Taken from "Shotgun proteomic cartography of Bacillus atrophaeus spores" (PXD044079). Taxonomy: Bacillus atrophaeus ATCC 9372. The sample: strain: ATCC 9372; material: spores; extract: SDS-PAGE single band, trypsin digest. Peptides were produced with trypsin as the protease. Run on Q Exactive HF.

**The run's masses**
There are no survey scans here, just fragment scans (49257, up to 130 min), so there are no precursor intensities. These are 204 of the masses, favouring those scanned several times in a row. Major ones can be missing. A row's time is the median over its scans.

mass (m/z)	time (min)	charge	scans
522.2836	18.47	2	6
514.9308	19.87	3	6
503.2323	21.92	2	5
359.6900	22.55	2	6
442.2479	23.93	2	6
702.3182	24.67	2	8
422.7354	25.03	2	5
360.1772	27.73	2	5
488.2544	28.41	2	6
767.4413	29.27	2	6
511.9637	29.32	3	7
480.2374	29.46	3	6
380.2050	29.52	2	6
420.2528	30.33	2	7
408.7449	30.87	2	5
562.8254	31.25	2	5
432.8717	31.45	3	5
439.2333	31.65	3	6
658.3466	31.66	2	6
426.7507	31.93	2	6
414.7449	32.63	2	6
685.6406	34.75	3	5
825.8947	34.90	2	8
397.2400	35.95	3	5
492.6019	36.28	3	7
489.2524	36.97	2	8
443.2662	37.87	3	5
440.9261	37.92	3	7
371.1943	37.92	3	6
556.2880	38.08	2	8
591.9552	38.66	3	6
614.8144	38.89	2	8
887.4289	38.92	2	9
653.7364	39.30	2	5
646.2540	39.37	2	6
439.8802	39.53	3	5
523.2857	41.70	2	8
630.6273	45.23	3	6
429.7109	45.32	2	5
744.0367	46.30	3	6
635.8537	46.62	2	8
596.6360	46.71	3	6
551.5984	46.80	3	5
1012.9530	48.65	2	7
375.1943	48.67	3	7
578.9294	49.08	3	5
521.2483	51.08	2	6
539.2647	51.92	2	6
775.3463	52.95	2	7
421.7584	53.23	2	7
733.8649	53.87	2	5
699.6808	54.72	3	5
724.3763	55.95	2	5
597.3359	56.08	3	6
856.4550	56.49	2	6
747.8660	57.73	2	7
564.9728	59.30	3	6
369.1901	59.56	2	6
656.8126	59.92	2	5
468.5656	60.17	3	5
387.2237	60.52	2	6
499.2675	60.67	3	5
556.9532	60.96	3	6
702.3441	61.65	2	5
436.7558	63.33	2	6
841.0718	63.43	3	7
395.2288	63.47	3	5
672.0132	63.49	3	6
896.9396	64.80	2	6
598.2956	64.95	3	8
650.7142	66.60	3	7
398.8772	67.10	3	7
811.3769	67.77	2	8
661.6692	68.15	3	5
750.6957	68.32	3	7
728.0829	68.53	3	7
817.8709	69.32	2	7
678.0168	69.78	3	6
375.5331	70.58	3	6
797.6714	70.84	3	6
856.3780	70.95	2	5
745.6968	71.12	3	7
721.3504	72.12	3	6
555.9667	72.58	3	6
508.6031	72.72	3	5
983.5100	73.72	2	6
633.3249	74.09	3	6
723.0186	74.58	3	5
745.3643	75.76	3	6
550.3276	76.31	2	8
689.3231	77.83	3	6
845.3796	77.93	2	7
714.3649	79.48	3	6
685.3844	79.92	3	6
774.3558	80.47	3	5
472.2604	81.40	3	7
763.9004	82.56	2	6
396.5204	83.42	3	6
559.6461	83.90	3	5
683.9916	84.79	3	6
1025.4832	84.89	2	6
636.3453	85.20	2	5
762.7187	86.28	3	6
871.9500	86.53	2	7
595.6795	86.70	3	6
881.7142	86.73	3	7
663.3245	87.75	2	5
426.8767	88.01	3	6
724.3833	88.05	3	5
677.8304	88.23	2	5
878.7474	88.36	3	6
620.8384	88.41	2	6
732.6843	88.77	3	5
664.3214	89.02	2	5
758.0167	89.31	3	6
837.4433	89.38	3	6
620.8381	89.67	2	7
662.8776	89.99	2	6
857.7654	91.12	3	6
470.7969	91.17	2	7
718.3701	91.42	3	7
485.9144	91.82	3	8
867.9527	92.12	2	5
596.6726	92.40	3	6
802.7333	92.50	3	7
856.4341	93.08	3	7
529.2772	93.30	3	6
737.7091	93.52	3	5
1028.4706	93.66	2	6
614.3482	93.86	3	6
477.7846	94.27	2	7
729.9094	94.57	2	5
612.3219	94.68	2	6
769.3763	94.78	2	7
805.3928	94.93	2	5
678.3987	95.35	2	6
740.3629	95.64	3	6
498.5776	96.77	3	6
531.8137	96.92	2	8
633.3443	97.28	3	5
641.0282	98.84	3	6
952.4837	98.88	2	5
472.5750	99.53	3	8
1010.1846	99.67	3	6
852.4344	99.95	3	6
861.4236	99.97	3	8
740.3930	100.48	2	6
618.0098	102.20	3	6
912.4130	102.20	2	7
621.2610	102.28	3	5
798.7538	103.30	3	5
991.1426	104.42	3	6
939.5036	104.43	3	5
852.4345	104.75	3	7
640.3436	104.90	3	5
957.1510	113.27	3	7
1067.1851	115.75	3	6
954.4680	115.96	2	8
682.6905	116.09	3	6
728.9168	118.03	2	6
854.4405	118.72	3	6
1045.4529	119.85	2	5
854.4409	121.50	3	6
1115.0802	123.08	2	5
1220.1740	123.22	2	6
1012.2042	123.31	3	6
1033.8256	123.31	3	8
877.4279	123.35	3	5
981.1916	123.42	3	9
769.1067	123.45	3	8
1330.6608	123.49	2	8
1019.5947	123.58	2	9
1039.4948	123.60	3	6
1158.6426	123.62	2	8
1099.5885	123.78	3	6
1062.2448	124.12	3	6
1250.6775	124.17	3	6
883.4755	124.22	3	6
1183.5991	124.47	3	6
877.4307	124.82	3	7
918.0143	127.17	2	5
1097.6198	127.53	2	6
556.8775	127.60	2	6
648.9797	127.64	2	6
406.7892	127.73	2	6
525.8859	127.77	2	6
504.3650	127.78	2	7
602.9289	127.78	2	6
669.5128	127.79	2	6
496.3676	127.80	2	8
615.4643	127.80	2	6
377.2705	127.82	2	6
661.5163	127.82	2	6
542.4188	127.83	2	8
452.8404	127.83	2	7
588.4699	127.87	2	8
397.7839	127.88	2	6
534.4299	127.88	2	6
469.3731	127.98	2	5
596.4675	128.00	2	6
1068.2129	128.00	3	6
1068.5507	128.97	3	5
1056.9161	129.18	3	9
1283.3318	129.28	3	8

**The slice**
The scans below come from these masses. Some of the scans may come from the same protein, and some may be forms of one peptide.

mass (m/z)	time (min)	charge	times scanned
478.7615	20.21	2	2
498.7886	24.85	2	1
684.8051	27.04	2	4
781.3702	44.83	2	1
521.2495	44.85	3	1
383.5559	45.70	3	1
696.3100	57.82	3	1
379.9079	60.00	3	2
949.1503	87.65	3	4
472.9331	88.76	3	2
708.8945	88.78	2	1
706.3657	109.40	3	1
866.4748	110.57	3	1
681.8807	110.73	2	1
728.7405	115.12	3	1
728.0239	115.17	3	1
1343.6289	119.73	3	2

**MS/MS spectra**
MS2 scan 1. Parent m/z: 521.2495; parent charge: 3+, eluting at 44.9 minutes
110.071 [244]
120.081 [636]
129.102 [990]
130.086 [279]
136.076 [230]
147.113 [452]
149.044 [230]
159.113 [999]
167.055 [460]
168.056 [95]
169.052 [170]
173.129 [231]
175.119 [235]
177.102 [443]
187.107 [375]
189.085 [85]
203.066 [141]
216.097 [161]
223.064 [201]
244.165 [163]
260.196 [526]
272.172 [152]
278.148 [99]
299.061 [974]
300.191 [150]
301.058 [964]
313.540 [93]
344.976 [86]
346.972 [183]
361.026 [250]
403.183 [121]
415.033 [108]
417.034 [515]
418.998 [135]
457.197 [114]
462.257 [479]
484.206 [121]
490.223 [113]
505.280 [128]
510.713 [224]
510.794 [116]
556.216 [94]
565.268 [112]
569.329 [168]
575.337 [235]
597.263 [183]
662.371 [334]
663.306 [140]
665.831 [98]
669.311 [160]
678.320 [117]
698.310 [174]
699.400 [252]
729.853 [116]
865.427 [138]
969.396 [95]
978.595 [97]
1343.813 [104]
Top hit: TGTHSVDSDSLSDIK
ID confidence: 99%
Other candidates: nothing close
Protein: 2-succinyl-5-enolpyruvyl-6-hydroxy-3-cyclohexene-1-carboxylate synthase (menD, A0ABN3ZD85)
Annotated peaks: H immonium = 110.071; y1-18 = 129.102; y1-17 = 130.086; y1 = 147.113; y2 = 260.196; int SDSL = 403.183; y4 = 462.257; b5 = 484.206; y9^2 = 490.223; b6-18 = 565.268; y5 = 575.337; y6 = 662.371; b7 = 698.310; b10-18 = 969.396

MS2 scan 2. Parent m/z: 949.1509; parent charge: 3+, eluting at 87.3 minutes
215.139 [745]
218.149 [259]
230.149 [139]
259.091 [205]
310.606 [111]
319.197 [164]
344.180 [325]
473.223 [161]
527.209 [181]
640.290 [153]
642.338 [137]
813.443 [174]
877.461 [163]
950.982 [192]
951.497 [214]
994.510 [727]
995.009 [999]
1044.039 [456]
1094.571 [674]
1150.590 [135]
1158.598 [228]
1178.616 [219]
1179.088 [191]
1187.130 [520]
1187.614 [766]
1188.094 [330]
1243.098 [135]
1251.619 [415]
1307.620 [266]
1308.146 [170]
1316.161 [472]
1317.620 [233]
Top hit: TLEEGQTVSFEIVEGNRGPQAANVTKA
ID confidence: 90%
Other candidates: nothing close
Protein: CspB (BATR1942_02145, A0ABN3Z6G6)
Annotated peaks: b2 = 215.139; y2 = 218.149; int TK = 230.149; int EE = 259.091; y3 = 319.197; b3 = 344.180; b4 = 473.223; b6-18 = 640.290; y13^2 = 642.338; y17^2 = 877.461; y18^2 = 950.982; y19^2 = 994.510; y19^2+i = 995.009; y20^2 = 1044.039; y21^2 = 1094.571; y22^2 = 1158.598; y24-17^2 = 1243.098; y24^2 = 1251.619; y25-17^2 = 1307.620; y25^2 = 1316.161; b12-17 = 1317.620

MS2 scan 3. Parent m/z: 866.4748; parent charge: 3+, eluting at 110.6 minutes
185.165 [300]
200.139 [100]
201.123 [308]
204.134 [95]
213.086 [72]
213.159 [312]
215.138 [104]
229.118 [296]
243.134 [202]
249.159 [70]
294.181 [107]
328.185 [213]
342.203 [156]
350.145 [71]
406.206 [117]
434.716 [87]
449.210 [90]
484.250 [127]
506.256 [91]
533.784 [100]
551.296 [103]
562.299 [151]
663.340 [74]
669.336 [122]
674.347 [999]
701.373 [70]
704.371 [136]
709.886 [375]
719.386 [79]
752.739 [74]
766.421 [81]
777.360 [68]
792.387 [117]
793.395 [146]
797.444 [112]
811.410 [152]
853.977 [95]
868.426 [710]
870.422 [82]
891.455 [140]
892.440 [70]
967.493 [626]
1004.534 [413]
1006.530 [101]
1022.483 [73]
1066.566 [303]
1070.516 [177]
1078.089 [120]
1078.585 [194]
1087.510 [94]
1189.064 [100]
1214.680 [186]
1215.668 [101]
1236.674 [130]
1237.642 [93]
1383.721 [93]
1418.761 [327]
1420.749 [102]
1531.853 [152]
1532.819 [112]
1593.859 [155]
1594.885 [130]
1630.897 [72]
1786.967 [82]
Top hit: VLETPDHVLPLFGLVVGHPANTSGK
ID confidence: 99%
Other candidates: nothing close
Protein: NfrA (BATR1942_16965, A0ABM5M2L0)
Annotated peaks: a2 = 185.165; y2 = 204.134; int PD = 213.086; b2 = 213.159; int LE-28 = 215.138; int LE = 243.134; b3 = 342.203; int PDH = 350.145; y8^2 = 406.206; y9^2 = 434.716; int PDHV = 449.210; y10^2 = 484.250; y5 = 506.256; y11^2 = 533.784; b10^2 = 551.296; int PDHVL = 562.299; y7 = 674.347; b13^2 = 709.886; y22^3 = 752.739; b14^2 = 766.421; b7 = 792.387; y8-18 = 793.395; y16^2 = 797.444; y8 = 811.410; y17^2 = 853.977; y9 = 868.426; b8 = 891.455; y10 = 967.493; b9 = 1004.534; y11 = 1066.566; y21^2 = 1078.089; y21^2+i = 1078.585; b11 = 1214.680; y13 = 1236.674; y14 = 1383.721; b13 = 1418.761; b14 = 1531.853; y16 = 1593.859; b15 = 1630.897

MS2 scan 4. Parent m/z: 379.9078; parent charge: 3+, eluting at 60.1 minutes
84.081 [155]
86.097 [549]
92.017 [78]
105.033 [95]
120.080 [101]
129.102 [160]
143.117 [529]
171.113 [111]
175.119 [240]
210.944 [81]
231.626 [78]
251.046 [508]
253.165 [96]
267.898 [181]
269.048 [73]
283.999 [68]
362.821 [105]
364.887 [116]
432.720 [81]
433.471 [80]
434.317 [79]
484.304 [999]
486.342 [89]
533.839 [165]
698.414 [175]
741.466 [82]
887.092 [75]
Top hit: AVLRPDVVIR
ID confidence: 99%
Other candidates: nothing close
Protein: 2-succinyl-5-enolpyruvyl-6-hydroxy-3-cyclohexene-1-carboxylate synthase (menD, A0ABN3ZD85)
Annotated peaks: L/I immonium = 86.097; a2 = 143.117; b2 = 171.113; y1 = 175.119; y8^2 = 484.304; y4 = 486.342; y9^2 = 533.839; y6 = 698.414

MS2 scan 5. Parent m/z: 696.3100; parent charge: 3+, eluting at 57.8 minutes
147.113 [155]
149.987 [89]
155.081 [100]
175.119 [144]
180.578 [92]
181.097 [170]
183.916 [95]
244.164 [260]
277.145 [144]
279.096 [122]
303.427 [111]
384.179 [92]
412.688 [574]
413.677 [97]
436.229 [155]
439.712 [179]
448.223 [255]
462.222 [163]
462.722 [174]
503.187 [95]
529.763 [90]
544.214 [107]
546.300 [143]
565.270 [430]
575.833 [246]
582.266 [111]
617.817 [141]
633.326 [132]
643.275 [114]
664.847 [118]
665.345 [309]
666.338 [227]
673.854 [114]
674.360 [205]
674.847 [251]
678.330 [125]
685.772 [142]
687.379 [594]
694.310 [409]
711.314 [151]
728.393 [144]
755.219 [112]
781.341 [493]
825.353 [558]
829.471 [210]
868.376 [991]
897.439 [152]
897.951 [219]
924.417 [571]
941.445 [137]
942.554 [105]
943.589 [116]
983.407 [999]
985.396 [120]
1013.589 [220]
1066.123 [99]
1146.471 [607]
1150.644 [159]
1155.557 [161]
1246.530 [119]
Top hit: QAVYHENVYDSSEENFR
ID confidence: 99%
Other candidates: nothing close
Protein: NfrA (BATR1942_16965, A0ABM5M2L0)
Annotated peaks: y1 = 175.119; int YD = 279.096; b7-18^2 = 412.688; y3 = 436.229; b8-18^2 = 462.222; b8-18^2+i = 462.722; int YHEN = 544.214; y4 = 565.270; b5-17 = 582.266; y5 = 694.310; b6-17 = 711.314; y6 = 781.341; b7-17 = 825.353; y7 = 868.376; b8-17 = 924.417; b8 = 941.445; y8 = 983.407; y9 = 1146.471

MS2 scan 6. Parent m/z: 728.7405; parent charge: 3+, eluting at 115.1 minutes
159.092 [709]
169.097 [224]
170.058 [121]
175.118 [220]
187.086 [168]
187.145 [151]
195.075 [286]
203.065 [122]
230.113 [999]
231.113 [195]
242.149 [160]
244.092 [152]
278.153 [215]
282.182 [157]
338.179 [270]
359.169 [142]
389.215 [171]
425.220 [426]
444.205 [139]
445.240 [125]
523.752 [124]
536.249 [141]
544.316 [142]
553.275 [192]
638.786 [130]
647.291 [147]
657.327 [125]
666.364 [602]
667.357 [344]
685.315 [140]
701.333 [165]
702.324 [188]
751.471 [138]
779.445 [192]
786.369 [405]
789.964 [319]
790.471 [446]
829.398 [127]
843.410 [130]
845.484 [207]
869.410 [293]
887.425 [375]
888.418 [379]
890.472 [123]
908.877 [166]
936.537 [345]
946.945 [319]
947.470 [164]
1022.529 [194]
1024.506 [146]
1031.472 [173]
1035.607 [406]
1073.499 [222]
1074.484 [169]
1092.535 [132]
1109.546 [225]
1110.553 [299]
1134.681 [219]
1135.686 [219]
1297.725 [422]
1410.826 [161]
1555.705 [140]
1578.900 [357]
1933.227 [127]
Top hit: TQFTQPALYVVNALSYLKK
ID confidence: 90%
Other candidates: nothing close
Protein: Malonyl CoA-acyl carrier protein transacylase (BATR1942_06355, A0ABM5LWJ9)
Annotated peaks: b2 = 230.113; int PAL = 282.182; b3-18 = 359.169; int PALY = 445.240; b6-18 = 685.315; y6 = 751.471; y14^2 = 789.964; y14^2+i = 790.471; y15-17^2 = 845.484; y8 = 936.537; y9 = 1035.607; y10 = 1134.681; y10+i = 1135.686; y11 = 1297.725; y12 = 1410.826; y14 = 1578.900

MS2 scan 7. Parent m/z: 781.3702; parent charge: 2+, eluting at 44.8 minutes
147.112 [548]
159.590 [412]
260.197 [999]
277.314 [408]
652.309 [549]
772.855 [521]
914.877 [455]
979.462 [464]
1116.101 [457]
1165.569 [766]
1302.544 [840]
Top hit: TGTHSVDSDSLSDIK
ID confidence: 90%
Other candidates: nothing close
Protein: 2-succinyl-5-enolpyruvyl-6-hydroxy-3-cyclohexene-1-carboxylate synthase (menD, A0ABN3ZD85)
Annotated peaks: y1 = 147.112; y2 = 260.197; p-17^2 = 772.855; y9 = 979.462; y11 = 1165.569; b13 = 1302.544

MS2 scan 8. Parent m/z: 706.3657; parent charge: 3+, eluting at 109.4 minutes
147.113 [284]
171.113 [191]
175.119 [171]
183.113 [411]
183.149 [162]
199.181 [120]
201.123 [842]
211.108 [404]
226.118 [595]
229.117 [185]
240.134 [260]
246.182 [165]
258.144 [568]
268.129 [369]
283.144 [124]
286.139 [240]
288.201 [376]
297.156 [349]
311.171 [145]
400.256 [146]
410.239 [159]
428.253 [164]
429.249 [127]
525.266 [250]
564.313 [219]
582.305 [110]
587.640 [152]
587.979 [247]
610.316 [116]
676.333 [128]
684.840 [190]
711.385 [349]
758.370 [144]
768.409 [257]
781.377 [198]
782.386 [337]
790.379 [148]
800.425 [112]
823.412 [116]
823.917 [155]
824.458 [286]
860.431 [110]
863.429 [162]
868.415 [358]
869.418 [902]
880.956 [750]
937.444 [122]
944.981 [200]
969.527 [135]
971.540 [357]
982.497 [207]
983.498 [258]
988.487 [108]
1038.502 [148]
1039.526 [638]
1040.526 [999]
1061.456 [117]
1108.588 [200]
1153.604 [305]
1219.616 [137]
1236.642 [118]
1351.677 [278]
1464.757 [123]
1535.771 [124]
Top hit: EVGAPQAIDQHFLFGNFVK
ID confidence: 99%
Other candidates: nothing close
Protein: 2-succinyl-5-enolpyruvyl-6-hydroxy-3-cyclohexene-1-carboxylate synthase (menD, A0ABN3ZD85)
Annotated peaks: y1 = 147.113; a2 = 201.123; b2-18 = 211.108; int PQ = 226.118; b2 = 229.117; y2 = 246.182; a3 = 258.144; b3-18 = 268.129; b3 = 286.139; int APQ = 297.156; int PQAI = 410.239; int PQAID = 525.266; y5 = 564.313; y10-17^2 = 610.316; y11^2 = 676.333; y6 = 711.385; y13^2 = 768.409; y14-18^2 = 823.412; y14-17^2 = 823.917; y7 = 824.458; b9-18 = 863.429; y15^2 = 880.956; y17^2 = 944.981; y8 = 971.540; y9 = 1108.588; y10-17 = 1219.616; y10 = 1236.642; y11 = 1351.677; y12 = 1464.757; y13 = 1535.771

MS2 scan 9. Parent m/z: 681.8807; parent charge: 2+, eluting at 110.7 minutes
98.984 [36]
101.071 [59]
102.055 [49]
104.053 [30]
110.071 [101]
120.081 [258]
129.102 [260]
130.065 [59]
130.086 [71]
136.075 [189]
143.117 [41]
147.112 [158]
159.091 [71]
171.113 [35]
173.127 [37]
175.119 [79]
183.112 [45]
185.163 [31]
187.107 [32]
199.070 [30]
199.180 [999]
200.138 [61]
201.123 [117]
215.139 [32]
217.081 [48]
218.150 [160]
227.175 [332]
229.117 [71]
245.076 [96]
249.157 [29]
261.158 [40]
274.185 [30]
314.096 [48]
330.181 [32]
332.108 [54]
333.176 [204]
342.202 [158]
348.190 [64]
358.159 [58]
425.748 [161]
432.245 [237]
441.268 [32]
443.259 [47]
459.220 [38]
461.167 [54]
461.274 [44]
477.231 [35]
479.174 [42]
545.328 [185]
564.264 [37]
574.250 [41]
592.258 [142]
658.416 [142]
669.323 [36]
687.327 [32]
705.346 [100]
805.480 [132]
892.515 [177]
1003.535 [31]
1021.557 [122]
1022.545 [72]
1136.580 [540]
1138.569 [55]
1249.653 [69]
Top hit: LLDESFLIVDAK
ID confidence: 99%
Other candidates: nothing close
Protein: N-acetyl-gamma-glutamyl-phosphate reductase (argC, A0ABM5LV04)
Annotated peaks: E immonium = 102.055; F immonium = 120.081; y1-18 = 129.102; y1-17 = 130.086; y1 = 147.112; int ES-18 = 199.070; a2 = 199.180; y2-18 = 200.138; y2-17 = 201.123; int ES = 217.081; y2 = 218.150; b2 = 227.175; int LD = 229.117; int DE = 245.076; int FL = 261.158; int DES-18 = 314.096; int SFL-18 = 330.181; int DES = 332.108; y3 = 333.176; b3 = 342.202; int SFL = 348.190; int LDE = 358.159; y4 = 432.245; int LIVD = 441.268; int SFLI = 461.274; int ESFL = 477.231; int DESF = 479.174; y5 = 545.328; y6 = 658.416; b6-18 = 687.327; b6 = 705.346; y7 = 805.480; y8 = 892.515; y9-18 = 1003.535; y9 = 1021.557; y10 = 1136.580

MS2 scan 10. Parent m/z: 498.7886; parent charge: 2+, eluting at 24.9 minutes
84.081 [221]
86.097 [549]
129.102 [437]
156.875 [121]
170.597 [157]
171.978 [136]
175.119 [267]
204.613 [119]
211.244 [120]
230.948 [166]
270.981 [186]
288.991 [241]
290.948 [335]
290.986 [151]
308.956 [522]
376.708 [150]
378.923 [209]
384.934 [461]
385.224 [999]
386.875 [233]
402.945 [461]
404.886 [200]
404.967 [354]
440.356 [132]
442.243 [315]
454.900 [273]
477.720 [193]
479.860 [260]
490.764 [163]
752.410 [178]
Top hit: no confident match

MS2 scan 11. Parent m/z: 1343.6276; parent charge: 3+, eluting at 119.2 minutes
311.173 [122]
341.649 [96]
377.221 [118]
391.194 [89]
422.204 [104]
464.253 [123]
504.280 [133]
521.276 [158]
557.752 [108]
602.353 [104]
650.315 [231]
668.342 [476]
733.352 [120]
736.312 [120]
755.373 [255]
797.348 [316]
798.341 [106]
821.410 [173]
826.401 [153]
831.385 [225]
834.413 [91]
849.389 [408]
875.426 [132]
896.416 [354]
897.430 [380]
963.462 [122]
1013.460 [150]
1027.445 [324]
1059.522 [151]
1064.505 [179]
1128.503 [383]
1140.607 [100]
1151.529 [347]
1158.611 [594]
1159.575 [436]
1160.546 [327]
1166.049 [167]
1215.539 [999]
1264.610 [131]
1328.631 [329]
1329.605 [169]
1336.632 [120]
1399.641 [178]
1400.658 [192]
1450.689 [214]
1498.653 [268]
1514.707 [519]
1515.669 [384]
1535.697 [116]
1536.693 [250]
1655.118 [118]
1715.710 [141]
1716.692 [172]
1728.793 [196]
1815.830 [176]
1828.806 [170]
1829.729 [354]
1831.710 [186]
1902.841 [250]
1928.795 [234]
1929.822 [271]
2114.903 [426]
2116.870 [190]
Top hit: none found

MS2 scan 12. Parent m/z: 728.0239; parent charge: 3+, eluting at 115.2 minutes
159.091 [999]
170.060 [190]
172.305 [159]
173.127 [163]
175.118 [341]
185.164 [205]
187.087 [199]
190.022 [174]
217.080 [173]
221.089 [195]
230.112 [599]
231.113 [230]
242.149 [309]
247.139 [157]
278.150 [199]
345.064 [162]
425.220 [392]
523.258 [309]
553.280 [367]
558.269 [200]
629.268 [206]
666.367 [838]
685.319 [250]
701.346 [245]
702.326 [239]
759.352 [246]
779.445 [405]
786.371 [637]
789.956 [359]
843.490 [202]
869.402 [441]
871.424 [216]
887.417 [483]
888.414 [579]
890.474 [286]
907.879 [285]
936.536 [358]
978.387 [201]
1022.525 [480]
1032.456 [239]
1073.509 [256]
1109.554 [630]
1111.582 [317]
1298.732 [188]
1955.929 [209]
Top hit: TN(+0.98)GQRVETWSDQILQFMK
ID confidence: 98%
Other candidates: nothing close
Protein: NfrA (BATR1942_16965, A0ABM5M2L0)
Annotated peaks: W immonium = 159.091; b2 = 217.080; int QI = 242.149; y2 = 278.150; y3 = 425.220; y4 = 553.280; b5 = 558.269; b11-18^2 = 629.268; y5 = 666.367; b12^2 = 702.326; y6 = 779.445; b7 = 786.371; b8-18 = 869.402; b8 = 887.417; y7-17 = 890.474; y8 = 1022.525; b9 = 1073.509; y9 = 1109.554

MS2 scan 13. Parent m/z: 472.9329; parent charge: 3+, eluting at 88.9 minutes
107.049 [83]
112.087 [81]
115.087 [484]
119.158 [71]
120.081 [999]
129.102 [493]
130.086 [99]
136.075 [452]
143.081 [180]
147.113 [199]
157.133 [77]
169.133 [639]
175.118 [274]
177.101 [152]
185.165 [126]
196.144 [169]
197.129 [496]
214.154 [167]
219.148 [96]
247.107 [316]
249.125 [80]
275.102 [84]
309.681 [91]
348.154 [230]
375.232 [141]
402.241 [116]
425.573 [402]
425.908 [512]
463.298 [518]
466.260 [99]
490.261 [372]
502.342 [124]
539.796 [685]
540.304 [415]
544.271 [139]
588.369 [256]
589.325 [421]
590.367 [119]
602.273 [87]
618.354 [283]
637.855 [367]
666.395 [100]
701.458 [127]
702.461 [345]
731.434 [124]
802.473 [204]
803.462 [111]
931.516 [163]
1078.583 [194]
Top hit: AAPVFEAIKDVTR
ID confidence: 99%
Other candidates: nothing close
Protein: Malonyl CoA-acyl carrier protein transacylase (BATR1942_06355, A0ABM5LWJ9)
Annotated peaks: R-17 immonium = 112.087; a2 = 115.087; F immonium = 120.081; b2 = 143.081; int PV-28 = 169.133; y1 = 175.118; int PV = 197.129; y5^2 = 309.681; int FEA = 348.154; y3 = 375.232; y11^3 = 425.573; y11^3+i = 425.908; y8^2 = 466.260; y4 = 490.261; y9^2 = 539.796; int PVFEA = 544.271; y10^2 = 589.325; y5 = 618.354; y11^2 = 637.855; y6 = 731.434; y7 = 802.473; y8 = 931.516; y9 = 1078.583

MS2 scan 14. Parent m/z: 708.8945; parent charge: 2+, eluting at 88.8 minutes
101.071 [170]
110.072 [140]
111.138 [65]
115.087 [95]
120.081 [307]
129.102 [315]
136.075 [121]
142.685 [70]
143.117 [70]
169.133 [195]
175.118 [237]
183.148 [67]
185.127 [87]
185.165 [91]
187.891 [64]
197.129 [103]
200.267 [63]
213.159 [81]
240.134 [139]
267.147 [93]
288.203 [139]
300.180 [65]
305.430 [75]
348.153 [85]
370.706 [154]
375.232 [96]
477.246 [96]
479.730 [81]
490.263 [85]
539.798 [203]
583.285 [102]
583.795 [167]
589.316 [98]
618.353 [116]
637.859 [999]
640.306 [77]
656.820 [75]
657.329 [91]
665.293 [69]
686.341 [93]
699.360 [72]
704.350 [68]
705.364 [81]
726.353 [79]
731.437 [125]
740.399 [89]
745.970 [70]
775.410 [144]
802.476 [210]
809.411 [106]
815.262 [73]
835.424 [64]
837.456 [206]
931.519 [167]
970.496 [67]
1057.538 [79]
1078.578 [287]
The same neutral mass as scan 13, at another charge and at about the same time. Recurring here: that scan's y4, y5, y6, y7, y8, y9, y9^2 and y11^2.
Top hit: AAPVFEAIKDVTR
ID confidence: 99%
Other candidates: nothing close
Protein: Malonyl CoA-acyl carrier protein transacylase (BATR1942_06355, A0ABM5LWJ9)
Annotated peaks: a2 = 115.087; F immonium = 120.081; int PV-28 = 169.133; y1 = 175.118; int AI = 185.127; int PV = 197.129; b3 = 240.134; int FEA = 348.153; y3 = 375.232; y4 = 490.263; y9^2 = 539.798; y5 = 618.353; y11^2 = 637.859; b7 = 686.341; y6 = 731.437; y7 = 802.476; y8 = 931.519; y9 = 1078.578

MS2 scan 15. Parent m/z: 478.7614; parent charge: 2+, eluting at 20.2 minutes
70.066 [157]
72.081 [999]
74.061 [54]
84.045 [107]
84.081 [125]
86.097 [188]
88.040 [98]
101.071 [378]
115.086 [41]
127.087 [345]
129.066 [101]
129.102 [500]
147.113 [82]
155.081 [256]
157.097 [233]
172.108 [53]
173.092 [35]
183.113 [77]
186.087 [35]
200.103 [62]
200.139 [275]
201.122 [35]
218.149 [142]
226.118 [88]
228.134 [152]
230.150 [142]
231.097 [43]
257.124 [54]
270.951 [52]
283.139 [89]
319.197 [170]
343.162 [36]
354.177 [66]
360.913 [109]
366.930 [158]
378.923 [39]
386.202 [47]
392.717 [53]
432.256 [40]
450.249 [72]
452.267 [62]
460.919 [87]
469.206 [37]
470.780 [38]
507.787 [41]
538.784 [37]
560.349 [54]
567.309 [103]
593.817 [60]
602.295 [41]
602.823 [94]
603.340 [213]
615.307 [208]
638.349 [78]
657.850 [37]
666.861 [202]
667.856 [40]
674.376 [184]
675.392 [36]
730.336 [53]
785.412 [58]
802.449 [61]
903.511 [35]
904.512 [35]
Top hit: GPQAANVTKA
ID confidence: 99%
Other candidates: nothing close
Protein: CspB (BATR1942_02145, A0ABN3Z6G6)
Annotated peaks: P immonium = 70.066; V immonium = 72.081; T immonium = 74.061; Q-17 immonium = 84.045; K-17 immonium = 84.081; Q immonium = 101.071; a2 = 127.087; b2 = 155.081; y2-18 = 200.139; y2-17 = 201.122; y2 = 218.149; int AAN = 257.124; b3 = 283.139; y3 = 319.197; b4 = 354.177; int ANVT = 386.202; y8-18^2 = 392.717; y9^2 = 450.249; y6 = 603.340; y7 = 674.376; y8-17 = 785.412

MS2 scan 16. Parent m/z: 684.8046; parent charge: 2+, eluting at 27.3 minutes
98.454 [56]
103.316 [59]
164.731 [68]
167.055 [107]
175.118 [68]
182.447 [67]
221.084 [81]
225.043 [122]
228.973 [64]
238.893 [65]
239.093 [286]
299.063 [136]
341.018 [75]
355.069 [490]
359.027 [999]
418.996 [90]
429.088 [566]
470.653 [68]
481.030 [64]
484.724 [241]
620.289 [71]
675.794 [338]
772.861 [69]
Top hit: none found

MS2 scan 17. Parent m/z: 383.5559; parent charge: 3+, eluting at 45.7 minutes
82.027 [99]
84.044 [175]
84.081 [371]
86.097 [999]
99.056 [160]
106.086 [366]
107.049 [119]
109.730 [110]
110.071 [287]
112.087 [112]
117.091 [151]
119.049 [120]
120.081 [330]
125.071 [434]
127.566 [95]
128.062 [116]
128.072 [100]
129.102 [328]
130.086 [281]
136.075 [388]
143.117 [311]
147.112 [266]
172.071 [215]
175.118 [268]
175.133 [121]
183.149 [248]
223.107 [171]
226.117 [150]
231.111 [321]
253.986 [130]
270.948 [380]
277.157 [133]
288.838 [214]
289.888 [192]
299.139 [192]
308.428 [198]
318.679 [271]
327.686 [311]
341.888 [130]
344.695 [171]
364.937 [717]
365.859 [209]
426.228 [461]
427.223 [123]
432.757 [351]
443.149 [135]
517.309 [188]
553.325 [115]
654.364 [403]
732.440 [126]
Top hit: NGIPIHTQIR
ID confidence: 99%
Other candidates: nothing close
Protein: Collagen-like protein (BATR1942_01380, A0ABM5LU22)
Annotated peaks: Q-17 immonium = 84.044; L/I immonium = 86.097; H immonium = 110.071; R-17 immonium = 112.087; b2 = 172.071; y1 = 175.118; y7^3 = 288.838; y5-18^2 = 318.679; y5^2 = 327.686; y7^2 = 432.757; y4 = 517.309; y5 = 654.364

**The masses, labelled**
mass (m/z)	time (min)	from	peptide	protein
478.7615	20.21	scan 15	GPQAANVTKA	CspB (A0ABN3Z6G6)
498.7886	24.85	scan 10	unassigned	-
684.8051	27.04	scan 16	unassigned	-
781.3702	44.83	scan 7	TGTHSVDSDSLSDIK	menD
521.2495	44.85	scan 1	TGTHSVDSDSLSDIK	menD
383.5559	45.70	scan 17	NGIPIHTQIR	Collagen-like protein (A0ABM5LU22)
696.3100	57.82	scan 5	QAVYHENVYDSSEENFR	NfrA (A0ABM5M2L0)
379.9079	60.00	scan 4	AVLRPDVVIR	menD
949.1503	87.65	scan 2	TLEEGQTVSFEIVEGNRGPQAANVTKA	CspB (A0ABN3Z6G6)
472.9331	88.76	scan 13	AAPVFEAIKDVTR	Malonyl CoA-acyl carrier protein transacylase (A0ABM5LWJ9)
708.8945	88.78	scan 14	AAPVFEAIKDVTR	Malonyl CoA-acyl carrier protein transacylase (A0ABM5LWJ9)
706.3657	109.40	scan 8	EVGAPQAIDQHFLFGNFVK	menD
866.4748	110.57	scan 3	VLETPDHVLPLFGLVVGHPANTSGK	NfrA (A0ABM5M2L0)
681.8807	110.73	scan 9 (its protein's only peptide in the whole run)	LLDESFLIVDAK	argC (rests on one peptide)
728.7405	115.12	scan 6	TQFTQPALYVVNALSYLKK	Malonyl CoA-acyl carrier protein transacylase (A0ABM5LWJ9)
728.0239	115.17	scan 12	TN(+0.98)GQRVETWSDQILQFMK	NfrA (A0ABM5M2L0)
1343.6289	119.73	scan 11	unassigned	-

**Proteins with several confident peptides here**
- Scans 1, 4, 7 and 8: 3 peptides of 2-succinyl-5-enolpyruvyl-6-hydroxy-3-cyclohexene-1-carboxylate synthase (menD, A0ABN3ZD85). These scans cover residues 112-130, 199-213 and 282-291 of its 579 residues.
- Scans 2 and 15: 2 peptides of CspB (BATR1942_02145, A0ABN3Z6G6). These scans cover residues 40-66 of its 66 residues.
- Scans 3, 5 and 12: 3 peptides of NfrA (BATR1942_16965, A0ABM5M2L0). These scans cover residues 148-172, 179-195 and 213-230 of its 249 residues.
- Scans 6, 13 and 14: 2 peptides of Malonyl CoA-acyl carrier protein transacylase (BATR1942_06355, A0ABM5LWJ9). These scans cover residues 54-72 and 170-182 of its 288 residues.